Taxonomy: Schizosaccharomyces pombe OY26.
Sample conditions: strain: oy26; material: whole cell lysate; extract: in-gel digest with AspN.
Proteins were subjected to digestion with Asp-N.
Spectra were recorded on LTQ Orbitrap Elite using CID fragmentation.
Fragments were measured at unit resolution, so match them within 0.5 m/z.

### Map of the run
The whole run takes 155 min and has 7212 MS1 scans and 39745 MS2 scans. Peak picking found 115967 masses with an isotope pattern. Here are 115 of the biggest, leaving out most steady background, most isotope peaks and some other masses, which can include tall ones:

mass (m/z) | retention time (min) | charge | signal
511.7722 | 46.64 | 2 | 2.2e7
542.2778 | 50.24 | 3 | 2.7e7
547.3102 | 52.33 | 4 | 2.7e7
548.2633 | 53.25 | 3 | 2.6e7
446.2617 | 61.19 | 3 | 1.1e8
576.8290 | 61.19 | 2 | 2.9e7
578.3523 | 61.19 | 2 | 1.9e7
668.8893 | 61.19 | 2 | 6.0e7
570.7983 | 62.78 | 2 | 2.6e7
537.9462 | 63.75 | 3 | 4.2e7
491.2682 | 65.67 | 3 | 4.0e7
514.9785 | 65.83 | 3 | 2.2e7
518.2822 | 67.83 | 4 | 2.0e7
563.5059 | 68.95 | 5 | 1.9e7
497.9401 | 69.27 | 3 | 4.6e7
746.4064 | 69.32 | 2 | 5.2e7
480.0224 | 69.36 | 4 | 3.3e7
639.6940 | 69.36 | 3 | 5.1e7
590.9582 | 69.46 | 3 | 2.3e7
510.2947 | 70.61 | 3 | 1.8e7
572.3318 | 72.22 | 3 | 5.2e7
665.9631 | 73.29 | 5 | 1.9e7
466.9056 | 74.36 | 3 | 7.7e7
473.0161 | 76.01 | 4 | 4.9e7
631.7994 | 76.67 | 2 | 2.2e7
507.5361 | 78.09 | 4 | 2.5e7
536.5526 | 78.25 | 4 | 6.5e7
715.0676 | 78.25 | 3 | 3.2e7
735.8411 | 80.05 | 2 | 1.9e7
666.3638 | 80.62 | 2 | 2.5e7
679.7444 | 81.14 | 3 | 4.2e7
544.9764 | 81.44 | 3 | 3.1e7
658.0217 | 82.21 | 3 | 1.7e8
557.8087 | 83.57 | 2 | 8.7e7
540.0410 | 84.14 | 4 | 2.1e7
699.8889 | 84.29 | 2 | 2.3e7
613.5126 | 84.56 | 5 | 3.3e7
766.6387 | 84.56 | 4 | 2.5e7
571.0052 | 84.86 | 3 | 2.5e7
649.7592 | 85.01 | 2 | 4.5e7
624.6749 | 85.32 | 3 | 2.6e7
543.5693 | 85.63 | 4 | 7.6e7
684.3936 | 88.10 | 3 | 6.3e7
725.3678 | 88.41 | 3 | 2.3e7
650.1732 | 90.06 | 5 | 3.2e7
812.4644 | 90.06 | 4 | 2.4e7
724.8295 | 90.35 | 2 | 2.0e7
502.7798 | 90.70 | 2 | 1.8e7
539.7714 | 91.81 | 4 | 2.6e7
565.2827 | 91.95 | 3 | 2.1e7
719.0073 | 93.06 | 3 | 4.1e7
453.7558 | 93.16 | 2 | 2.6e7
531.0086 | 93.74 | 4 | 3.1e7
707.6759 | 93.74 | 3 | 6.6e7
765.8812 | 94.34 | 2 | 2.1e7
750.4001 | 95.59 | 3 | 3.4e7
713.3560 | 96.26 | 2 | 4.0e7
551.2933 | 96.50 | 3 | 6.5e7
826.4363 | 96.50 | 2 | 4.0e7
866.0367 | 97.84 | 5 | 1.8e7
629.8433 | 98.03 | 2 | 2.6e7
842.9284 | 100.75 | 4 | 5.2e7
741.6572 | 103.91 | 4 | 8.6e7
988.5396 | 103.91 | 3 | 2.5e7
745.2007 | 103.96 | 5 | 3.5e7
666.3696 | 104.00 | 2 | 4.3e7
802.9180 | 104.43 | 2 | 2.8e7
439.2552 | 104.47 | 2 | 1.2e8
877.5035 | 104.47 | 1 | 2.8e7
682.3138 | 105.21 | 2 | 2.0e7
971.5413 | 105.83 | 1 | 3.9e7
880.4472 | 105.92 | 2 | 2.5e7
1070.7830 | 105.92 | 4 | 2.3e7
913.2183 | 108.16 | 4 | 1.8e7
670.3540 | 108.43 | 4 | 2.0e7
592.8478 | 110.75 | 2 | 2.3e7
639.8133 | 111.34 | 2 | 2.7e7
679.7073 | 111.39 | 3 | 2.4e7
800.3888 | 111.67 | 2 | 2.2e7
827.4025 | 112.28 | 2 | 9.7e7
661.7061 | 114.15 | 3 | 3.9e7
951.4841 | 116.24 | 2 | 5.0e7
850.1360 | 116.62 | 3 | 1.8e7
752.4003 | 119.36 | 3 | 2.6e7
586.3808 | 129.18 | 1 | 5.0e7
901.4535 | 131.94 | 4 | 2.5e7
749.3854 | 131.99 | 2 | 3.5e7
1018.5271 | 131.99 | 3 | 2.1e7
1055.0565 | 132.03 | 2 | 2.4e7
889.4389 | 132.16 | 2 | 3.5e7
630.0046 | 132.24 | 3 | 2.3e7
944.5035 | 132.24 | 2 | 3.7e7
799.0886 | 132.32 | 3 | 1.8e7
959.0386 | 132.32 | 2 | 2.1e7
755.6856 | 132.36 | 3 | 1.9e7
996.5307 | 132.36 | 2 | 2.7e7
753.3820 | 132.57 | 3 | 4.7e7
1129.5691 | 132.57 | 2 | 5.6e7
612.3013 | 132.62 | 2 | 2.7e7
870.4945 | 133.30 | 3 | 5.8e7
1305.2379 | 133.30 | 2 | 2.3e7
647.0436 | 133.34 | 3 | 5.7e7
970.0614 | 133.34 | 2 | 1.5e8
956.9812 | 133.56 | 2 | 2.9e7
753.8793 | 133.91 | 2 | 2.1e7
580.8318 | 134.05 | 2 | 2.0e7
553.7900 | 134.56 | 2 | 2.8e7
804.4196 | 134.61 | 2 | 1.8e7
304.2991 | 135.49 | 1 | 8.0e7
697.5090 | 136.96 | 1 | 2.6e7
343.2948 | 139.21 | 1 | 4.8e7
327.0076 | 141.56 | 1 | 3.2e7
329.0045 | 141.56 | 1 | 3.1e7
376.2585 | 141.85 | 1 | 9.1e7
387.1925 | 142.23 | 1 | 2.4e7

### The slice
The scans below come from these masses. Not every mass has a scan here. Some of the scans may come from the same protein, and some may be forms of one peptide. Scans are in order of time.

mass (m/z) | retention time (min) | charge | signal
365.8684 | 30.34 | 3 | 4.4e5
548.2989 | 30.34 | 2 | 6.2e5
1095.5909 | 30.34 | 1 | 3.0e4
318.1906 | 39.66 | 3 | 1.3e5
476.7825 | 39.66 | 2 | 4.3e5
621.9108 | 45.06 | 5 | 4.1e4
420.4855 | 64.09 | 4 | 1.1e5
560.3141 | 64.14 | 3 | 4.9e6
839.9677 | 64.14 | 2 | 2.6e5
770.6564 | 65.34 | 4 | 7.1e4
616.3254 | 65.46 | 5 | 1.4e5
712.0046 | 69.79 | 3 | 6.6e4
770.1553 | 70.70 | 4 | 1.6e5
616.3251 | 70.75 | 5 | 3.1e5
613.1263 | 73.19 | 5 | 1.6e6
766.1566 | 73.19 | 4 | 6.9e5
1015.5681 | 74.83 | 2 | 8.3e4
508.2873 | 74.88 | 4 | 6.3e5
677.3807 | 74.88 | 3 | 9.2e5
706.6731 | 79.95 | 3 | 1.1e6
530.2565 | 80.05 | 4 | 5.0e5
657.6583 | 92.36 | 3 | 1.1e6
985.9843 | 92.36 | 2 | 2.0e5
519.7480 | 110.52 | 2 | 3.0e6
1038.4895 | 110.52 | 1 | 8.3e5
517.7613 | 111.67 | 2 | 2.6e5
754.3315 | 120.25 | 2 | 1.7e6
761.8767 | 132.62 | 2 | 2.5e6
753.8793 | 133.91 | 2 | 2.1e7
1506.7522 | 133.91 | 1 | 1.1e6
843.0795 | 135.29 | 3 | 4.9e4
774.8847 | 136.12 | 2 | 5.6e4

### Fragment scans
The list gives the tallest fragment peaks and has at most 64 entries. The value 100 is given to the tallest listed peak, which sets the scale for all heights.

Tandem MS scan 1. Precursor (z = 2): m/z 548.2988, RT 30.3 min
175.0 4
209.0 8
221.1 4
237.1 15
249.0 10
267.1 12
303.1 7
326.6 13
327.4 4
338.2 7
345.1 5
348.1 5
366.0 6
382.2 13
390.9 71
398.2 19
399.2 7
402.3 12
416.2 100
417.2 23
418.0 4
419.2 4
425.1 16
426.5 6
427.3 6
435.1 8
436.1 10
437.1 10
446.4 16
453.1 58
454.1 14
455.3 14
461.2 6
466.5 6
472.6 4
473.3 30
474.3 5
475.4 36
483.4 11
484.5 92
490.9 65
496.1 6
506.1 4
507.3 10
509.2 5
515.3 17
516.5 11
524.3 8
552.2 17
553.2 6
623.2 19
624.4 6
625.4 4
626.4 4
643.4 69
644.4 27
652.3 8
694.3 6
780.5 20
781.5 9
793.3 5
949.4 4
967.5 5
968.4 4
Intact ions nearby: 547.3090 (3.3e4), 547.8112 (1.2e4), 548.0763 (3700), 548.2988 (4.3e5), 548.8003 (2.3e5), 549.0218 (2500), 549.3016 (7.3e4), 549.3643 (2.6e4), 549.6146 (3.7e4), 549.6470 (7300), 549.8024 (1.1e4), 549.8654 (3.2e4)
Match: DAEHVAAVRK
Probability correct: 0.99
Source protein: Phospho-2-dehydro-3-deoxyheptonate aldolase, tyrosine-inhibited (aro4, Q9UT09)
Interpreted peaks:
mz,ion
303.1,y2
390.9,y7²⁺
402.3,y3
425.1,a4
435.1,b4-H2O
436.1,b4-NH3
453.1,b4
454.1,b4+i
473.3,y4
474.3,y4+i
475.4,b9²⁺
490.9,y9²⁺
552.2,b5
553.2,b5+i
623.2,b6
624.4,b6+i
643.4,y6
644.4,y6+i
694.3,b7
780.5,y7
781.5,y7+i
793.3,b8
949.4,b9

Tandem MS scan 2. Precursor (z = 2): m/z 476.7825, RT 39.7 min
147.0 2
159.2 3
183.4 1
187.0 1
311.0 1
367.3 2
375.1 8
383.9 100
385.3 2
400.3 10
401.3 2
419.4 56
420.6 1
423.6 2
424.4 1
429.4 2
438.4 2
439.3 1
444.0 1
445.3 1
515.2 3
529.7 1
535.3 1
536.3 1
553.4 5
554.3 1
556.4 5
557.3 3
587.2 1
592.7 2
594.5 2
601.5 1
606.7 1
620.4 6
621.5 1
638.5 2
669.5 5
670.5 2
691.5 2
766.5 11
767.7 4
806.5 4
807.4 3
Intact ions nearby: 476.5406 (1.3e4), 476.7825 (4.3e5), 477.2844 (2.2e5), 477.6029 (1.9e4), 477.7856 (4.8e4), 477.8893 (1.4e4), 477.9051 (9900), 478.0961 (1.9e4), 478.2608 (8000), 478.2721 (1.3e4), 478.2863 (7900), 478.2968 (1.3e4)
Match: DAPIRPGVK
Probability correct: 0.99
Source protein: Phospho-2-dehydro-3-deoxyheptonate aldolase, tyrosine-inhibited (aro4, Q9UT09)
Interpreted peaks:
mz,ion
159.2,a2
383.9,y7²⁺
400.3,y4
401.3,y4+i
419.4,y8²⁺
553.4,b5
554.3,b5+i
556.4,y5
669.5,y6
670.5,y6+i
766.5,y7
767.7,y7+i
806.5,b8

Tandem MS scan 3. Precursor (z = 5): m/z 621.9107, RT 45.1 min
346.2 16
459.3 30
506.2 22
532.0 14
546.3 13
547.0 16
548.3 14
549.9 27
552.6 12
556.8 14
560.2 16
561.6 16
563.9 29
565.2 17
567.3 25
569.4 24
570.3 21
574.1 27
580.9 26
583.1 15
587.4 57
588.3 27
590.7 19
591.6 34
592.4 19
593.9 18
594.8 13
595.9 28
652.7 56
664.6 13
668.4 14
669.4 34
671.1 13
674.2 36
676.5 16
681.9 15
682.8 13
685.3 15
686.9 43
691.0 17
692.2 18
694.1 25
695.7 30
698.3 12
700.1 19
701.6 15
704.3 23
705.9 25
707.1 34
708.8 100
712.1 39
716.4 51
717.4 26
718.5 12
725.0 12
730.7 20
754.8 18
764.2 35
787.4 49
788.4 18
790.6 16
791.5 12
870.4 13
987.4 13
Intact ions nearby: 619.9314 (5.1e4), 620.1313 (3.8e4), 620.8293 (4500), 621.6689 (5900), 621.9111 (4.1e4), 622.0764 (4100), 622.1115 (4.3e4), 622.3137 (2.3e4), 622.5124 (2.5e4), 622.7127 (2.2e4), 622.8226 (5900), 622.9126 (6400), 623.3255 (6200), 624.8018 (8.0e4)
Match: DC[+57.0215]SHGNSSKNHLNQPKVSKSIAEQIRNG
Probability correct: 0.99
Source protein: Phospho-2-dehydro-3-deoxyheptonate aldolase, tyrosine-inhibited (aro4, Q9UT09)
Interpreted peaks:
mz,ion
346.2,y3
459.3,y4
587.4,y5
588.3,y5+i
669.4,b12²⁺
707.1,b19³⁺
712.1,y19³⁺
716.4,y6
717.4,y6+i
764.2,y14²⁺
787.4,y7
788.4,y7+i
790.6,b14²⁺

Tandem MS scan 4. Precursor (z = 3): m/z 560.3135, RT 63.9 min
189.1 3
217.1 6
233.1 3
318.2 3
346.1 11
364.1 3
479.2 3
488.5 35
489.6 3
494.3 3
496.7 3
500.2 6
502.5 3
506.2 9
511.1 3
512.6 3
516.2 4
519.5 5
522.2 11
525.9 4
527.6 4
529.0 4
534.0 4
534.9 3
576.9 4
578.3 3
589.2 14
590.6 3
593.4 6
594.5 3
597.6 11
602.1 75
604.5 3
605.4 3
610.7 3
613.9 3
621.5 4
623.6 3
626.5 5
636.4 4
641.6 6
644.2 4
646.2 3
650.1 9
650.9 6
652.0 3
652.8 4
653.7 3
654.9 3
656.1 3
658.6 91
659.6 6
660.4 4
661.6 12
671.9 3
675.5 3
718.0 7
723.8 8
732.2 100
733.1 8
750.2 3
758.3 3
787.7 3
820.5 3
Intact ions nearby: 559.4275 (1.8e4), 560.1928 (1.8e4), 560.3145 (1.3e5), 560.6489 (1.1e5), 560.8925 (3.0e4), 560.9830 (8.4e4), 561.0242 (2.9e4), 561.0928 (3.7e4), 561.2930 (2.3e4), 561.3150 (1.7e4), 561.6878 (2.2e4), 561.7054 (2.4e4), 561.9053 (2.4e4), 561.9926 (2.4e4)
Match: DTFIILRGGKKGPNY
Probability correct: 0.99
Source protein: Phospho-2-dehydro-3-deoxyheptonate aldolase, tyrosine-inhibited (aro4, Q9UT09)
Interpreted peaks:
mz,ion
189.1,a2
217.1,b2
346.1,b3-H2O
364.1,b3
488.5,y13³⁺ or y9²⁺
522.2,y14³⁺
578.3,y5
602.1,y11²⁺
650.1,y12-NH3²⁺
658.6,y12²⁺
732.2,y13²⁺
820.5,y8

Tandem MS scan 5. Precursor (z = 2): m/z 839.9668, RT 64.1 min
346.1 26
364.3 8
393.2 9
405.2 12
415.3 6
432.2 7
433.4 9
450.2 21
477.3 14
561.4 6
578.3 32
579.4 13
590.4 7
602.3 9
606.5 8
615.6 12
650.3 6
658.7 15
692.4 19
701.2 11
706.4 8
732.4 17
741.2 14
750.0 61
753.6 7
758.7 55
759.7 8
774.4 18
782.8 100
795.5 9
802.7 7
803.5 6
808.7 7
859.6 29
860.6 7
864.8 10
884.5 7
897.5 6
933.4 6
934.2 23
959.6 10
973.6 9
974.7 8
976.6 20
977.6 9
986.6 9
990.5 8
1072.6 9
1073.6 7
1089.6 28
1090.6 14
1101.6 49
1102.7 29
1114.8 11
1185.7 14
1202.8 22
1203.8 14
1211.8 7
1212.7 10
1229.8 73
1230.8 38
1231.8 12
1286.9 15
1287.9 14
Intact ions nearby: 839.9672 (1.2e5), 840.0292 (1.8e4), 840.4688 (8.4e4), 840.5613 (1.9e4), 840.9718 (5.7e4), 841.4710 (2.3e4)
The same neutral mass as scan 4, at another charge and at about the same time. The peaks in common include that scan's b3, y5 and y12²⁺.
Match: DTFIILRGGKKGPNY
Probability correct: 0.99
Source protein: Phospho-2-dehydro-3-deoxyheptonate aldolase, tyrosine-inhibited (aro4, Q9UT09)
Interpreted peaks:
mz,ion
346.1,b3-H2O
364.3,b3
393.2,y3
432.2,y4-H2O
450.2,y4
477.3,b4
561.4,y5-NH3
578.3,y5
579.4,y5+i
590.4,b5
615.6,b11²⁺
658.7,y12²⁺
706.4,y6
782.8,y14²⁺
859.6,b7
860.6,b7+i
959.6,y9-NH3
973.6,b9
976.6,y9
977.6,y9+i
1089.6,y10
1090.6,y10+i
1101.6,b10
1102.7,b10+i
1185.7,y11-NH3
1202.8,y11
1203.8,y11+i
1211.8,b11-H2O
1212.7,b11-NH3
1229.8,b11
1230.8,b11+i
1286.9,b12
1287.9,b12+i

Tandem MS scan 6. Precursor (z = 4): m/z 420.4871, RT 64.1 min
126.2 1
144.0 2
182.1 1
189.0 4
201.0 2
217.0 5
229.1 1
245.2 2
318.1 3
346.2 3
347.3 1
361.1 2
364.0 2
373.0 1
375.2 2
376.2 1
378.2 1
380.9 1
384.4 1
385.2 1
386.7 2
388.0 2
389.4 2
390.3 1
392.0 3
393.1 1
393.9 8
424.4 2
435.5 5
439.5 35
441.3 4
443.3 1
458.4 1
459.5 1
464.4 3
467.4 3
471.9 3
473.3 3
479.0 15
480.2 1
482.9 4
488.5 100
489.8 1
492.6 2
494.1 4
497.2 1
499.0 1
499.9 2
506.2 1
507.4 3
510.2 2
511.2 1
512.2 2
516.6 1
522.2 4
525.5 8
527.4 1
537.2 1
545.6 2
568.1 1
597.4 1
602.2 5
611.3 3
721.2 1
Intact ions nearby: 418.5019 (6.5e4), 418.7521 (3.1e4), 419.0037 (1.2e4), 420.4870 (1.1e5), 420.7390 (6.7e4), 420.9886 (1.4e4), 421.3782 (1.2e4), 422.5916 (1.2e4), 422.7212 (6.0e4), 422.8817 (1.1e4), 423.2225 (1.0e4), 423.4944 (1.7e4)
Match: DTFIILRGGKKGPNY
Probability correct: 0.99
Source protein: Phospho-2-dehydro-3-deoxyheptonate aldolase, tyrosine-inhibited (aro4, Q9UT09)
Interpreted peaks:
mz,ion
217.0,b2
346.2,b3-H2O
439.5,y12³⁺
488.5,y13³⁺ or y9²⁺
545.6,y10²⁺

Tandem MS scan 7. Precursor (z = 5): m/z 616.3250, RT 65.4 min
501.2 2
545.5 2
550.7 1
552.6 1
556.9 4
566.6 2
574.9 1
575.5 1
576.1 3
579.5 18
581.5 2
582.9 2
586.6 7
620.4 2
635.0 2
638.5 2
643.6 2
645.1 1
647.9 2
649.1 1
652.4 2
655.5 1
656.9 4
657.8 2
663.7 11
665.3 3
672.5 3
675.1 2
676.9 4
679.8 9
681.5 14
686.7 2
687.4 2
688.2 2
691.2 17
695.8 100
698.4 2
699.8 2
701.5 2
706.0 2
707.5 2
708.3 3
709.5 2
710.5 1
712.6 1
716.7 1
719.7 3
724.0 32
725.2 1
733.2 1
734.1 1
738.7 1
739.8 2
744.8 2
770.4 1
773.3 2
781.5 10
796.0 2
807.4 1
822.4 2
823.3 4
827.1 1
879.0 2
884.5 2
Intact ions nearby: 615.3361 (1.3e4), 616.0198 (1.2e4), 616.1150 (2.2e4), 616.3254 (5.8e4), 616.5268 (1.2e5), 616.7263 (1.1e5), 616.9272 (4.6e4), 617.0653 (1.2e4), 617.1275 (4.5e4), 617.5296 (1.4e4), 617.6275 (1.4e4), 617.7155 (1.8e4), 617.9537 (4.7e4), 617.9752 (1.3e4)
Match: DAIGATAHPHTM[+15.9949]LGVTKQGLAAITMTRGNK
Probability correct: 0.65
Other contenders: DAIGATAHPHTMLGVTKQGLAAITM[+15.9949]TRGNK (confidence 0.25)
Source protein: Phospho-2-dehydro-3-deoxyheptonate aldolase, tyrosine-inhibited (aro4, Q9UT09)
Interpreted peaks (first sequence):
mz,ion
663.7,y19-H2O³⁺ or y19-NH3³⁺
695.8,b14²⁺
781.5,y22³⁺

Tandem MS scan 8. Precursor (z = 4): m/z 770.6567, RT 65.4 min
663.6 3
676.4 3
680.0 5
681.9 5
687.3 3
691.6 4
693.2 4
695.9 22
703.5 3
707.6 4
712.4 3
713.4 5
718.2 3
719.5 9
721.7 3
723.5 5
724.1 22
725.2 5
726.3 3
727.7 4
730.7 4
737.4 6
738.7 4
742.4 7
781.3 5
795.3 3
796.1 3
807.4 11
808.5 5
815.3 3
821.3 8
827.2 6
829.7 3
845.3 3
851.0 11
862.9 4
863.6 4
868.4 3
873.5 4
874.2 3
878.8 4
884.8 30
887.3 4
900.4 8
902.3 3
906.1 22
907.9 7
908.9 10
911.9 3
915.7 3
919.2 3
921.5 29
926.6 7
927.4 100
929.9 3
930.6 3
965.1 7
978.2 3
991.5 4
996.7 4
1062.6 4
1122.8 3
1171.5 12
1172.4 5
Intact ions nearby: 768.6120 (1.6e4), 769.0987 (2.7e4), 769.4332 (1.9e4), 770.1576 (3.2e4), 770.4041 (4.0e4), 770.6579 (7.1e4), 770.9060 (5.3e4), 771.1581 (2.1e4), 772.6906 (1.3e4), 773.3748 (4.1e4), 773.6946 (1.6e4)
Match: DAIGATAHPHTM[+15.9949]LGVTKQGLAAITMTRGNK isolated at M+2
Probability correct: 0.98
Source protein: Phospho-2-dehydro-3-deoxyheptonate aldolase, tyrosine-inhibited (aro4, Q9UT09)
Interpreted peaks:
mz,ion
737.4,b8
807.4,y7
808.5,y7+i
991.5,y9
1062.6,y10
1171.5,y22²⁺

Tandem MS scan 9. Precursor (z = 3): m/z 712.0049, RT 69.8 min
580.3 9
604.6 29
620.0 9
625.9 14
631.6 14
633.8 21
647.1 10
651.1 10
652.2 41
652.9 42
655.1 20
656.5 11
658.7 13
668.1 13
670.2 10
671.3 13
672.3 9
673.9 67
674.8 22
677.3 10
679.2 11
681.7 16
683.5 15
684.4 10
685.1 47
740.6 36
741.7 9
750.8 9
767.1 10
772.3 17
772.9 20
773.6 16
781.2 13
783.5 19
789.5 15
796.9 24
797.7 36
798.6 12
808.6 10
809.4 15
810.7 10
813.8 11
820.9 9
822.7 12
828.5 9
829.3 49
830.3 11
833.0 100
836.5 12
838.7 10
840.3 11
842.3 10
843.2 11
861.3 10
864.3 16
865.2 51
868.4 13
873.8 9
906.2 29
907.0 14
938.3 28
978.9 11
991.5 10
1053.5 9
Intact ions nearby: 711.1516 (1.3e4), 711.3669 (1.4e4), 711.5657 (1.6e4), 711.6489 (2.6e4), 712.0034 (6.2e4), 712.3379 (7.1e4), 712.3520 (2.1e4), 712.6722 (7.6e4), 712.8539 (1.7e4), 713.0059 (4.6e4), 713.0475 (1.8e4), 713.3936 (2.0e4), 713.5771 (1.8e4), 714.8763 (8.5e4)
Match: DGSFAINKGIRMARQM[+15.9949]YC[+57.0215]
Probability correct: 0.60
Other contenders: DGSFAINKGIRM[+15.9949]ARQMYC[+57.0215] (confidence 0.30)
Source protein: Phospho-2-dehydro-3-deoxyheptonate aldolase, tyrosine-inhibited (aro4, Q9UT09)
Interpreted peaks (first sequence):
mz,ion
580.3,b11²⁺
651.1,y10²⁺
772.3,y12²⁺
772.9,y5
829.3,y13²⁺
833.0,b8
864.3,y14²⁺

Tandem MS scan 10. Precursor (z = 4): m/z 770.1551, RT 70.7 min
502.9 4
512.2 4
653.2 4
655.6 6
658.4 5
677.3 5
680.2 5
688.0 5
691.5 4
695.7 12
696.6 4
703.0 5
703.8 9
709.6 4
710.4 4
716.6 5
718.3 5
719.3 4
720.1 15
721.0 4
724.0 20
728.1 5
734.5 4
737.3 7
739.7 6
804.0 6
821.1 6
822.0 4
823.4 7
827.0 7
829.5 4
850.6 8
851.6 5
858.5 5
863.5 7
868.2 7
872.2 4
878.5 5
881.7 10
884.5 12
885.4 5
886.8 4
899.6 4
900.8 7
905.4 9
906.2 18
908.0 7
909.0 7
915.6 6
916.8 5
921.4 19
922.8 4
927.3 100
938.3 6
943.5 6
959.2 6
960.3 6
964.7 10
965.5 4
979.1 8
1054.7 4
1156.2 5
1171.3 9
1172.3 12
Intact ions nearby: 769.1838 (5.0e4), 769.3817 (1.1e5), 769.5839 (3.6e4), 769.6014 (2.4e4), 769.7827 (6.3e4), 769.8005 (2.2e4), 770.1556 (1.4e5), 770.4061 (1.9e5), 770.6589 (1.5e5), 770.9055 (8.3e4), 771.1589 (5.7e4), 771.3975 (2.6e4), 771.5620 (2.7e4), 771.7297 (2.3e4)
Match: DAIGATAHPHTMLGVTKQGLAAITM[+15.9949]TRGNK
Probability correct: 0.90
Source protein: Phospho-2-dehydro-3-deoxyheptonate aldolase, tyrosine-inhibited (aro4, Q9UT09)
Interpreted peaks:
mz,ion
737.3,b8
823.4,y7
881.7,y17²⁺
884.5,y25³⁺
964.7,y28³⁺
1171.3,y22²⁺

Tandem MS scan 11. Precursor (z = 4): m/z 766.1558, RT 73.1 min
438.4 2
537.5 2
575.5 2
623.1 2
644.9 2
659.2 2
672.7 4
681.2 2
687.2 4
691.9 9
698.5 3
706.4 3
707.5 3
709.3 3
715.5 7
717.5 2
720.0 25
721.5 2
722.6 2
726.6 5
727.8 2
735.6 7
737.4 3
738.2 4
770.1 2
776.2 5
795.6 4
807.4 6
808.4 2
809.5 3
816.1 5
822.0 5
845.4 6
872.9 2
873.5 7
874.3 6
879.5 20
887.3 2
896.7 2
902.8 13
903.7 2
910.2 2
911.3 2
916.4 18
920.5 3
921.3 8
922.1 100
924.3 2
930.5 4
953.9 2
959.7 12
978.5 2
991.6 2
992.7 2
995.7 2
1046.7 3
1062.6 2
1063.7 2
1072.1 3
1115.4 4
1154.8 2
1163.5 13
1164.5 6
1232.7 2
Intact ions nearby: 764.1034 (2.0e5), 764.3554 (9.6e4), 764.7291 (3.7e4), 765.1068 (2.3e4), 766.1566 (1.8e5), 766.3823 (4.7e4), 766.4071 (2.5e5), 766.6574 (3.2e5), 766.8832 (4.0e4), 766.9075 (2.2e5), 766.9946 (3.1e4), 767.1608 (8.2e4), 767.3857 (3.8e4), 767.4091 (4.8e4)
Relative to scan 10, this peptide measures about 16.00 Da lighter. Shared peaks include that scan's b8. Moved by the same mass, divided by the ion's charge: that scan's y7 to 807.4, y17²⁺ to 873.5, y22²⁺ to 1163.5.
Match: DAIGATAHPHTMLGVTKQGLAAITMTRGNK
Probability correct: 0.99
Source protein: Phospho-2-dehydro-3-deoxyheptonate aldolase, tyrosine-inhibited (aro4, Q9UT09)
Interpreted peaks:
mz,ion
691.9,y20-H2O³⁺
706.4,y6
737.4,b8
795.6,y15²⁺
807.4,y7
808.4,y7+i
873.5,y17²⁺
902.8,y26³⁺
920.5,y8
995.7,y19²⁺
1163.5,y22²⁺

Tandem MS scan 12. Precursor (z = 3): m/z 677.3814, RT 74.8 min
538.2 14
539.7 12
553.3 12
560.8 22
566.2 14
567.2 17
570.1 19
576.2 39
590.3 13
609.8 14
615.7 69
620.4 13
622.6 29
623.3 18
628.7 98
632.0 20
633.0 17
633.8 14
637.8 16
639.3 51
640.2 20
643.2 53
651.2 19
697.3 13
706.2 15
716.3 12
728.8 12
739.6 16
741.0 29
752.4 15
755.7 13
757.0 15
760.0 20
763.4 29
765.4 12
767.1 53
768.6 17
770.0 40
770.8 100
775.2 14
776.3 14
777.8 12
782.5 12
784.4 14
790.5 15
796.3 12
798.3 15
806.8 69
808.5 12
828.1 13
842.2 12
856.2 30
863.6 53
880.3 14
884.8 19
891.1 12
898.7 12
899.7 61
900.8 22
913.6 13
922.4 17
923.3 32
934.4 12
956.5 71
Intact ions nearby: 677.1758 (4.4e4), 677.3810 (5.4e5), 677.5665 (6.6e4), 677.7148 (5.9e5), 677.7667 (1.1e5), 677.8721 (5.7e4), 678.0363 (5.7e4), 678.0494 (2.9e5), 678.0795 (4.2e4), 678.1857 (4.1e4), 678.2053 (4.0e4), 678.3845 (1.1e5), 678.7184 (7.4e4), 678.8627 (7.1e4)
Match: DAPIRPGVKDTLKYGVSIT
Probability correct: 0.99
Source protein: Phospho-2-dehydro-3-deoxyheptonate aldolase, tyrosine-inhibited (aro4, Q9UT09)
Interpreted peaks:
mz,ion
553.3,b5
576.2,b11²⁺
615.7,y17³⁺
639.3,y6
640.2,y6+i
739.6,y14²⁺
806.8,b15²⁺
856.2,b16²⁺
899.7,b17²⁺
934.4,b9
956.5,b18²⁺

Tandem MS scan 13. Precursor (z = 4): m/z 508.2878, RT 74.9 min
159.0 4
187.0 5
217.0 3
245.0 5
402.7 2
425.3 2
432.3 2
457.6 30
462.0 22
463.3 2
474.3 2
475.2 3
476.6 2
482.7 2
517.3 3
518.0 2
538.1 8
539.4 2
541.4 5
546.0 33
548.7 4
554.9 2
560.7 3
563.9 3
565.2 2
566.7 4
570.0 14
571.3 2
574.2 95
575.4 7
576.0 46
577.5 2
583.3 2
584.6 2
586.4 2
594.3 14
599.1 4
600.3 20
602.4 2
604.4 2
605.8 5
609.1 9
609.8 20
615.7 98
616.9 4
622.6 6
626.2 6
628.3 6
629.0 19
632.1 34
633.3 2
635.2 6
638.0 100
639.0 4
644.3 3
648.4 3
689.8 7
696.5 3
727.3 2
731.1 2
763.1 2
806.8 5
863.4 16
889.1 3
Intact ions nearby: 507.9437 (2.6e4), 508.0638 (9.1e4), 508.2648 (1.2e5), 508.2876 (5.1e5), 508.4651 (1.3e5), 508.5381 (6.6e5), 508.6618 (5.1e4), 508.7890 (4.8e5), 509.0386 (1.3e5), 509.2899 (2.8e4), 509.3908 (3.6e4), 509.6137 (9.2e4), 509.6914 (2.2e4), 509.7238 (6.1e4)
Match: DAPIRPGVKDTLKYGVSIT
Probability correct: 0.99
Source protein: Phospho-2-dehydro-3-deoxyheptonate aldolase, tyrosine-inhibited (aro4, Q9UT09)
Interpreted peaks:
mz,ion
159.0,a2
187.0,b2
538.1,b15³⁺
576.0,b11²⁺
600.3,b17³⁺
609.8,y17-H2O³⁺ or y17-NH3³⁺
615.7,y17³⁺
638.0,b18³⁺
696.5,b13²⁺
863.4,y8-NH3

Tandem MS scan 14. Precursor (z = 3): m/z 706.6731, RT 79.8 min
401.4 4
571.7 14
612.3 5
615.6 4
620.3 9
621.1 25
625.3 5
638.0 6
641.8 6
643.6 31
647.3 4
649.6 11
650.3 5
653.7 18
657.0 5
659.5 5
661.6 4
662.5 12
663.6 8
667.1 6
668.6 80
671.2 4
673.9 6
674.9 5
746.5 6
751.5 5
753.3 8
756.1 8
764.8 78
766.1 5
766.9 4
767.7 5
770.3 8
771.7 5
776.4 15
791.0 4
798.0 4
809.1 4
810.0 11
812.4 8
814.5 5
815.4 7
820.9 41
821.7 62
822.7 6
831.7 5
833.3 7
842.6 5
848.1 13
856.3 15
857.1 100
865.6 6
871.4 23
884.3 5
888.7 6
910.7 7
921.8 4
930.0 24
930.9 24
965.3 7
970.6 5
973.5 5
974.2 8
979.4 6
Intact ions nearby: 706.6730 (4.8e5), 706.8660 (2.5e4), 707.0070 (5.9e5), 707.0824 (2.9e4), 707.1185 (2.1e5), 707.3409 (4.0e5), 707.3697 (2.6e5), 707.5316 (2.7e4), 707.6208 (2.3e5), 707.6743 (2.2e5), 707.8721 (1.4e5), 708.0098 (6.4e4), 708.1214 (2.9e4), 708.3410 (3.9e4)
Match: DGSFAINKGIRMARQMYC[+57.0215]
Probability correct: 0.90
Source protein: Phospho-2-dehydro-3-deoxyheptonate aldolase, tyrosine-inhibited (aro4, Q9UT09)
Interpreted peaks:
mz,ion
643.6,y10²⁺
649.6,y16³⁺
668.6,y17³⁺
764.8,y12²⁺
820.9,y13²⁺
833.3,b8
856.3,y14²⁺
930.0,y15²⁺

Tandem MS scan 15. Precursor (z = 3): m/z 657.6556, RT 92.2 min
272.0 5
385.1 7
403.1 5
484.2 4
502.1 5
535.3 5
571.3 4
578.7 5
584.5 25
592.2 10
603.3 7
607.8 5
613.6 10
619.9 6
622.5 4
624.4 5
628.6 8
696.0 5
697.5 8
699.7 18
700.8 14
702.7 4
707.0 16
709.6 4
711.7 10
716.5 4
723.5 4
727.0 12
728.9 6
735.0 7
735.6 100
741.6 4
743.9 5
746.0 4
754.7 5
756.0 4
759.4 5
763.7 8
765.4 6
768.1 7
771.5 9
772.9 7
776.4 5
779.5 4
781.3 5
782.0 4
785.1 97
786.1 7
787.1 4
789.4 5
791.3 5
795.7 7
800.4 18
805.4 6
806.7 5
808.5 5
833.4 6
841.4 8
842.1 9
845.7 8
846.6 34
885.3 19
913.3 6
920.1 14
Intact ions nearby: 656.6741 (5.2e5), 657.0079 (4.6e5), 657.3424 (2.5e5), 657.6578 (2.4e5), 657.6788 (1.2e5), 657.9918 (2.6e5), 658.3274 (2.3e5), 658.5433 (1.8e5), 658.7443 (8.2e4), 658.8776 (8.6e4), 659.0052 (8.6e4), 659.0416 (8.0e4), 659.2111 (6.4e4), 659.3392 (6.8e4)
Match: DSSIVGVMIESHINEGRQ
Probability correct: 0.99
Source protein: Phospho-2-dehydro-3-deoxyheptonate aldolase, tyrosine-inhibited (aro4, Q9UT09)
Interpreted peaks:
mz,ion
403.1,b4
502.1,b5
535.3,y9²⁺
592.2,y10²⁺
603.3,y5
628.6,b12²⁺
707.0,y12²⁺
716.5,y6
735.6,y13²⁺
771.5,b8-H2O
785.1,y14²⁺
789.4,b8
841.4,y15²⁺
885.3,y16²⁺

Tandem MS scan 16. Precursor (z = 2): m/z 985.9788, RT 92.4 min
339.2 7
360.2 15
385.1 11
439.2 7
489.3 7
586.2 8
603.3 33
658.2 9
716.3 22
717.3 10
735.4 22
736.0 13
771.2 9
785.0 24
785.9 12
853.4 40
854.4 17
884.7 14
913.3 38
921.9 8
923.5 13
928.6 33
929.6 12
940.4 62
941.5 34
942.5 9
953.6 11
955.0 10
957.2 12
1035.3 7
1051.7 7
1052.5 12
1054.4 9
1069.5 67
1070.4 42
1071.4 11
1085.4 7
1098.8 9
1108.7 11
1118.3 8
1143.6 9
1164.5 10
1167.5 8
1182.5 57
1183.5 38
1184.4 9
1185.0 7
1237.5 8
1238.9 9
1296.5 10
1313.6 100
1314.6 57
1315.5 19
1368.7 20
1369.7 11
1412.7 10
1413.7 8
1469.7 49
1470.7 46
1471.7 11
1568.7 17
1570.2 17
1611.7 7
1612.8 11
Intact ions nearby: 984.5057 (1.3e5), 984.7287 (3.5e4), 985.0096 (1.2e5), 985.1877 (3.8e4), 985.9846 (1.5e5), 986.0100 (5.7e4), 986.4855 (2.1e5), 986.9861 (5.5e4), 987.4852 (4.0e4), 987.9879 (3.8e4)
The same neutral mass as scan 15, in a different charge state and at about the same time. Recurring here: that scan's y5, y6, y13²⁺ and y14²⁺.
Match: DSSIVGVMIESHINEGRQ
Probability correct: 0.99
Source protein: Phospho-2-dehydro-3-deoxyheptonate aldolase, tyrosine-inhibited (aro4, Q9UT09)
Interpreted peaks:
mz,ion
360.2,y3
385.1,b4-H2O
489.3,y4
586.2,y5-NH3
603.3,y5
658.2,b7
716.3,y6
717.3,y6+i
735.4,y13²⁺
785.0,y14²⁺
853.4,y7
854.4,y7+i
928.6,y17²⁺
940.4,y8
941.5,y8+i
1052.5,y9-NH3
1069.5,y9
1070.4,y9+i
1164.5,y10-H2O
1182.5,y10
1183.5,y10+i
1237.5,b12-H2O
1296.5,y11-NH3
1313.6,y11
1314.6,y11+i
1368.7,b13
1369.7,b13+i
1412.7,y12
1413.7,y12+i
1469.7,y13
1470.7,y13+i
1568.7,y14
1611.7,b15

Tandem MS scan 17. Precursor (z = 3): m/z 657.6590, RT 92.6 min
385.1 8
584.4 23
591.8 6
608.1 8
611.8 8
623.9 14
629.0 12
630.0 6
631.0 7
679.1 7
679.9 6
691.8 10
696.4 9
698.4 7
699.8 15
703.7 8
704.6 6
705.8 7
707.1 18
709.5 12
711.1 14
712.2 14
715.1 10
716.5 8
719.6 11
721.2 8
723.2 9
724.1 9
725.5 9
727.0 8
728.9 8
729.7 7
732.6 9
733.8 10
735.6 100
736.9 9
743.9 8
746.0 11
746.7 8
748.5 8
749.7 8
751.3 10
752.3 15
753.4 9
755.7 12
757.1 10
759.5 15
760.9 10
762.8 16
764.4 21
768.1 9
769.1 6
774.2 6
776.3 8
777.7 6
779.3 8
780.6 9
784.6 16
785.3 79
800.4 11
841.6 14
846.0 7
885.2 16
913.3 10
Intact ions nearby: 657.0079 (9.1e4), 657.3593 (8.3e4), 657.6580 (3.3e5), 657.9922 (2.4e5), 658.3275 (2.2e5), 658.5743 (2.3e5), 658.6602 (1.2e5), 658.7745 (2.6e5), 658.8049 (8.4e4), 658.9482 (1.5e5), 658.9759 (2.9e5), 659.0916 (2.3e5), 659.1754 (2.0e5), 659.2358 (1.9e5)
Same precursor as scan 15 and at about the same time. The peaks in common include scan 15's y6, y10²⁺, y12²⁺, y13²⁺, y14²⁺, y15²⁺ and y16²⁺.
Match: DSSIVGVMIESHINEGRQ
Probability correct: 0.90
Source protein: Phospho-2-dehydro-3-deoxyheptonate aldolase, tyrosine-inhibited (aro4, Q9UT09)
Interpreted peaks:
mz,ion
591.8,y10²⁺
707.1,y12²⁺
716.5,y6
735.6,y13²⁺
785.3,y14²⁺
841.6,y15²⁺
885.2,y16²⁺
913.3,b17²⁺

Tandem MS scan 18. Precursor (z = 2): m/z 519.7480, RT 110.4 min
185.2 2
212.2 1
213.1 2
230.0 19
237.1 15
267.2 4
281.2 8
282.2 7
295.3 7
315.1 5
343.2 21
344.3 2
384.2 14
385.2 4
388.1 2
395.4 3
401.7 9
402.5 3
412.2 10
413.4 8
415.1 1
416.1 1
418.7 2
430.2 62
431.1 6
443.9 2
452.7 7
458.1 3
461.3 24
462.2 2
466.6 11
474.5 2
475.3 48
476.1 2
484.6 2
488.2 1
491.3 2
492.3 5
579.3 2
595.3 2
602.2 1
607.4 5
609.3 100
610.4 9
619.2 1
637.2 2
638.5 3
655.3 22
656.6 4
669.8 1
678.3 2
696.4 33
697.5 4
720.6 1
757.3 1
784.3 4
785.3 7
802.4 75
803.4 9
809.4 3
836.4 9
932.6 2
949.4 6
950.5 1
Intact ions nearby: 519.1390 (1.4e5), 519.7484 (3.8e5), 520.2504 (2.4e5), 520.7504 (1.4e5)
Match: DNISPQFFA
Probability correct: 0.99
Source protein: Phospho-2-dehydro-3-deoxyheptonate aldolase, tyrosine-inhibited (aro4, Q9UT09)
Interpreted peaks:
mz,ion
230.0,b2
237.1,y2
315.1,a3
343.2,b3
384.2,y3
385.2,y3+i
412.2,b4-H2O
430.2,b4
431.1,b4+i
609.3,y5
610.4,y5+i
655.3,b6
696.4,y6
697.5,y6+i
784.3,b7-H2O
785.3,b7-NH3
802.4,b7
803.4,b7+i
809.4,y7
949.4,b8
950.5,b8+i

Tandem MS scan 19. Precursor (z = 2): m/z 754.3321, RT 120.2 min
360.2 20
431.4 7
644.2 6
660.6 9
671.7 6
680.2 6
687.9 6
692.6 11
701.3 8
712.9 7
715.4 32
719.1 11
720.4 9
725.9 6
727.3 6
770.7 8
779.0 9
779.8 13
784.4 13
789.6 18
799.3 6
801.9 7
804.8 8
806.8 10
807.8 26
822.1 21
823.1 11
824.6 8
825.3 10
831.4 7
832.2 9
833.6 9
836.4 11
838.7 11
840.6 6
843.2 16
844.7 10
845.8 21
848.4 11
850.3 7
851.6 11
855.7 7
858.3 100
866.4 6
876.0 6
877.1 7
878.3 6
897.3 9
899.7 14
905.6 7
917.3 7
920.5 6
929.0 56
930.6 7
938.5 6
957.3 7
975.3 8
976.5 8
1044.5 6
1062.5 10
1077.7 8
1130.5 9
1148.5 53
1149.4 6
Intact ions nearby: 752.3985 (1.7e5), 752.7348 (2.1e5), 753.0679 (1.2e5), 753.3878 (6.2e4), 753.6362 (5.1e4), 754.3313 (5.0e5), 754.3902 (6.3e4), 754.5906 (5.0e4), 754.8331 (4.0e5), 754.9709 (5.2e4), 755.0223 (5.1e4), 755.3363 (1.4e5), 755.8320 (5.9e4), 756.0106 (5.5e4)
Match: DAC[+57.0215]VSWEQTAPML
Probability correct: 0.99
Source protein: Phospho-2-dehydro-3-deoxyheptonate aldolase, tyrosine-inhibited (aro4, Q9UT09)
Interpreted peaks:
mz,ion
360.2,y3
431.4,y4
701.3,b6-H2O
789.6,y7
831.4,b7-NH3
848.4,b7
1044.5,y9-H2O
1062.5,y9
1130.5,b10-H2O
1148.5,b10
1149.4,b10+i

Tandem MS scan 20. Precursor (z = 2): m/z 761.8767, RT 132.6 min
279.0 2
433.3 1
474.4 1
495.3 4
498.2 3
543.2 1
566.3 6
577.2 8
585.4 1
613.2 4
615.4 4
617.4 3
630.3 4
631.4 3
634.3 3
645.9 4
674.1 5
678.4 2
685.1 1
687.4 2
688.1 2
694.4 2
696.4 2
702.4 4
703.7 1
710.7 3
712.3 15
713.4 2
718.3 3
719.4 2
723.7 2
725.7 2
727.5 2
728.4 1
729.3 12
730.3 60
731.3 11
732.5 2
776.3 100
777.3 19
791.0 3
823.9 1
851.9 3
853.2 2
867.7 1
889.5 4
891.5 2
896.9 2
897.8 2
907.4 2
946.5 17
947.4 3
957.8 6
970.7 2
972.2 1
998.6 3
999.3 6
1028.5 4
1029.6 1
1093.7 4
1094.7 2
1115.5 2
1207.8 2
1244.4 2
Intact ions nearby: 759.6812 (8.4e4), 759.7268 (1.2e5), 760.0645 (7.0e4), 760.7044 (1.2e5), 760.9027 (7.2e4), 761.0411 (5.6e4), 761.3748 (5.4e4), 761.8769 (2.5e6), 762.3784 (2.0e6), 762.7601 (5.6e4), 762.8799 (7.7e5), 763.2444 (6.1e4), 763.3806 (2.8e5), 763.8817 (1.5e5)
Match: DVTNFGIPLASEM[+15.9949]L
Probability correct: 0.99
Source protein: Phospho-2-dehydro-3-deoxyheptonate aldolase, tyrosine-inhibited (aro4, Q9UT09)
Interpreted peaks:
mz,ion
495.3,y4
566.3,y5
577.2,b5
617.4,b6-NH3
634.3,b6
729.3,b7-H2O
730.3,b7-NH3
731.3,b7-NH3+i
776.3,y7
777.3,y7+i
889.5,y8
946.5,y9
947.4,y9+i
1028.5,b10
1029.6,b10+i
1093.7,y10
1094.7,y10+i
1244.4,b12

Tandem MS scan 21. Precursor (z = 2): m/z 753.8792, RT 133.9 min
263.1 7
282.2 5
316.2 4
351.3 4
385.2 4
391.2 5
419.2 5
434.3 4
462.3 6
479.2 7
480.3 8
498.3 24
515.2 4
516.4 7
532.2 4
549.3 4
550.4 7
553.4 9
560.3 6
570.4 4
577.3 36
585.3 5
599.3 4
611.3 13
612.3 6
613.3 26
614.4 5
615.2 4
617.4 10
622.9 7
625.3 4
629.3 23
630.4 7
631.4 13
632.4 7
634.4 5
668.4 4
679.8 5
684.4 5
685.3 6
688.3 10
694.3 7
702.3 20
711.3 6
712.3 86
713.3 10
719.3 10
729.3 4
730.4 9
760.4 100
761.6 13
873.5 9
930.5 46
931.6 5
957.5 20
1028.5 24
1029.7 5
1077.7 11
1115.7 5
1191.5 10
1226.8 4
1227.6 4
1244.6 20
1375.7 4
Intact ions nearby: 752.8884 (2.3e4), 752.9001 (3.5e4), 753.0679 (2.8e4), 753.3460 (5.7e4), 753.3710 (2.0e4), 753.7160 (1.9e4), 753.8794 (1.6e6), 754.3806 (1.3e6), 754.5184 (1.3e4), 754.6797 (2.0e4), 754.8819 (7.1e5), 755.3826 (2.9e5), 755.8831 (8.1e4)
Relative to scan 20, this peptide measures about 16.00 Da lighter. The peaks in common include scan 20's b5, b6, b10 and b12. Moved by the same mass: that scan's y4 to 479.2, y7 to 760.4, y8 to 873.5, y9 to 930.5, y10 to 1077.7.
Match: DVTNFGIPLASEML
Probability correct: 0.99
Source protein: Phospho-2-dehydro-3-deoxyheptonate aldolase, tyrosine-inhibited (aro4, Q9UT09)
Interpreted peaks:
mz,ion
263.1,y2
316.2,b3
479.2,y4
532.2,y5-H2O
549.3,a5
560.3,b5-NH3
577.3,b5
617.4,b6-NH3
634.4,b6
729.3,b7-H2O
730.4,b7-NH3
760.4,y7
761.6,y7+i
873.5,y8
930.5,y9
931.6,y9+i
957.5,b9
1028.5,b10
1029.7,b10+i
1077.7,y10
1115.7,b11
1191.5,y11
1227.6,b12-NH3
1244.6,b12
1375.7,b13

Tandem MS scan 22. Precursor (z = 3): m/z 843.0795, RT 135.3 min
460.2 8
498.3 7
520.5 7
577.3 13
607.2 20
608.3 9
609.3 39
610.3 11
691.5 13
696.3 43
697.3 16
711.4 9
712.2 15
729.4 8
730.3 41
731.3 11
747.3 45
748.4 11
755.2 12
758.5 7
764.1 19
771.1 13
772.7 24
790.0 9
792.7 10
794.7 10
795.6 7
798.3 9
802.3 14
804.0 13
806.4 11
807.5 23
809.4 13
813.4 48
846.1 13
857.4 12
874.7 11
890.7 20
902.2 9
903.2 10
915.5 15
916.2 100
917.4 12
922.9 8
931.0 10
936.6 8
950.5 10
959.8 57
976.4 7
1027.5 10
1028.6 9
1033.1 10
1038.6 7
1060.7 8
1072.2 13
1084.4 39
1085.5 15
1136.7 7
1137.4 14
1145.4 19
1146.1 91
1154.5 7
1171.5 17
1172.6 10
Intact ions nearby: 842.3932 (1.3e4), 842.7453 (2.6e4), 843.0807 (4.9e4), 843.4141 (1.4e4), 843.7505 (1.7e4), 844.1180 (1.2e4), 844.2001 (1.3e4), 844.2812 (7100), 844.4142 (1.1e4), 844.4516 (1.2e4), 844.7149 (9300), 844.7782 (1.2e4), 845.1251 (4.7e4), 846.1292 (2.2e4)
Match: DVTNFGIPLASEMLDNISPQFFA isolated at M+1
Probability correct: 0.90
Source protein: Phospho-2-dehydro-3-deoxyheptonate aldolase, tyrosine-inhibited (aro4, Q9UT09)
Interpreted peaks:
mz,ion
577.3,b5
609.3,y5
610.3,y5+i
696.3,y6
697.3,y6+i
729.4,b7-H2O
730.3,b7-NH3
731.3,b7-NH3+i
747.3,b7
748.4,b7+i
802.3,b15²⁺
809.4,y7
916.2,b17²⁺
959.8,b18²⁺
1038.6,y9
1072.2,b20²⁺
1136.7,b21-H2O²⁺

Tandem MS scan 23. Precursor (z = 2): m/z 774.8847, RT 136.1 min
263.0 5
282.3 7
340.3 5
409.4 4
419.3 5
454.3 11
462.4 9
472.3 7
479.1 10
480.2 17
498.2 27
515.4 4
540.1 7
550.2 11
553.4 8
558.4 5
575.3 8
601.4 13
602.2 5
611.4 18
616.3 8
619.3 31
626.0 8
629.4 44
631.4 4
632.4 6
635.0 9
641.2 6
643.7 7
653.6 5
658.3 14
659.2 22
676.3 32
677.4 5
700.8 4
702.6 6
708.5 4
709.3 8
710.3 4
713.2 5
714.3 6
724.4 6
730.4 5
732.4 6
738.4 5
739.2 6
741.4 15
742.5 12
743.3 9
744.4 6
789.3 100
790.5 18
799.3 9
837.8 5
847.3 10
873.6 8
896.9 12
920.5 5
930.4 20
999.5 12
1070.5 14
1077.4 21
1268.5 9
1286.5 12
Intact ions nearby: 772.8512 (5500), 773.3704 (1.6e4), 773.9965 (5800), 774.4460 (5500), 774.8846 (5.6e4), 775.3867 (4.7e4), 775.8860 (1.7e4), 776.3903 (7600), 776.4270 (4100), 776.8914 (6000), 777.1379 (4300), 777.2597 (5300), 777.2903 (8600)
Against scan 21, this peptide measures about 42.01 Da heavier. The peaks in common include scan 21's y2, y4, y8, y9 and y10. Shifted by that mass: scan 21's b5 to 619.3, b6 to 676.3, b9 to 999.5, b10 to 1070.5, b12 to 1286.5.
Match: [+42.0106]-DVTNFGIPLASEML
Probability correct: 0.80
Source protein: Phospho-2-dehydro-3-deoxyheptonate aldolase, tyrosine-inhibited (aro4, Q9UT09), if the peptide is right
Interpreted peaks:
mz,ion
263.0,y2
479.1,y4
550.2,y5
619.3,b5
658.3,b6-H2O
659.2,b6-NH3
676.3,b6
677.4,b6+i
789.3,b7
790.5,b7+i
873.6,y8
930.4,y9
999.5,b9
1070.5,b10
1077.4,y10
1268.5,b12-H2O
1286.5,b12

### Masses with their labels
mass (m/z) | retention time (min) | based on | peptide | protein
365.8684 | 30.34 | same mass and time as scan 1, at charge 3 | DAEHVAAVRK | aro4
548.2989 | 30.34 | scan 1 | DAEHVAAVRK | aro4
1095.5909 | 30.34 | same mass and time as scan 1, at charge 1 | DAEHVAAVRK | aro4
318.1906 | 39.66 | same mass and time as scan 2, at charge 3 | DAPIRPGVK | aro4
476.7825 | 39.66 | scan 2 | DAPIRPGVK | aro4
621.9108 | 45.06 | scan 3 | DC[+57.0215]SHGNSSKNHLNQPKVSKSIAEQIRNG | aro4
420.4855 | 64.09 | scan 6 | DTFIILRGGKKGPNY | aro4
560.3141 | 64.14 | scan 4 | DTFIILRGGKKGPNY | aro4
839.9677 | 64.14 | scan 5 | DTFIILRGGKKGPNY | aro4
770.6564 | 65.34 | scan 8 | DAIGATAHPHTM[+15.9949]LGVTKQGLAAITMTRGNK isolated at M+2 | aro4
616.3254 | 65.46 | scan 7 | DAIGATAHPHTM[+15.9949]LGVTKQGLAAITMTRGNK (site uncertain) | aro4
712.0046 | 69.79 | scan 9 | DGSFAINKGIRMARQM[+15.9949]YC[+57.0215] (site uncertain) | aro4
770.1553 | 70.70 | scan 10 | DAIGATAHPHTMLGVTKQGLAAITM[+15.9949]TRGNK | aro4
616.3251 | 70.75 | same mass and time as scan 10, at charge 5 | DAIGATAHPHTMLGVTKQGLAAITM[+15.9949]TRGNK | aro4
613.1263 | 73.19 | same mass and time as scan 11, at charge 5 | DAIGATAHPHTMLGVTKQGLAAITMTRGNK | aro4
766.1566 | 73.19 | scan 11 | DAIGATAHPHTMLGVTKQGLAAITMTRGNK | aro4
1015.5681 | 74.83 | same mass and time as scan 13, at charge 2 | DAPIRPGVKDTLKYGVSIT | aro4
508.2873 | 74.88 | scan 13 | DAPIRPGVKDTLKYGVSIT | aro4
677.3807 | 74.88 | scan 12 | DAPIRPGVKDTLKYGVSIT | aro4
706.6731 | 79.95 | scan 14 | DGSFAINKGIRMARQMYC[+57.0215] | aro4
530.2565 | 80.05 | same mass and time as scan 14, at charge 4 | DGSFAINKGIRMARQMYC[+57.0215] | aro4
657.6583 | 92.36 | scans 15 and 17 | DSSIVGVMIESHINEGRQ | aro4
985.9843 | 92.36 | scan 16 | DSSIVGVMIESHINEGRQ | aro4
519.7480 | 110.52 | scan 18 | DNISPQFFA | aro4
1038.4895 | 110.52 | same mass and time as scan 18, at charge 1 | DNISPQFFA | aro4
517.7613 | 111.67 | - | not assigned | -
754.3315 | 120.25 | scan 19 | DAC[+57.0215]VSWEQTAPML | aro4
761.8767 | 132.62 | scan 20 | DVTNFGIPLASEM[+15.9949]L | aro4
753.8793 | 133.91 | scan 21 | DVTNFGIPLASEML | aro4
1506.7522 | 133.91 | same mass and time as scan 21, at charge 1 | DVTNFGIPLASEML | aro4
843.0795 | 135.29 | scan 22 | DVTNFGIPLASEMLDNISPQFFA isolated at M+1 | aro4
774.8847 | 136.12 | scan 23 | [+42.0106]-DVTNFGIPLASEML (uncertain) | aro4, if the peptide is right

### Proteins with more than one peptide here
- Scans 1, 2, 3, 4, 5, 6, 7, 8, 9, 10, 11, 12, 13, 14, 15, 16, 17, 18, 19, 20, 21 and 22: 12 peptides of Phospho-2-dehydro-3-deoxyheptonate aldolase, tyrosine-inhibited (aro4, Q9UT09). These scans cover residues 126-166, 210-264 and 278-355 of its 372 residues. Scan 23 may belong here too.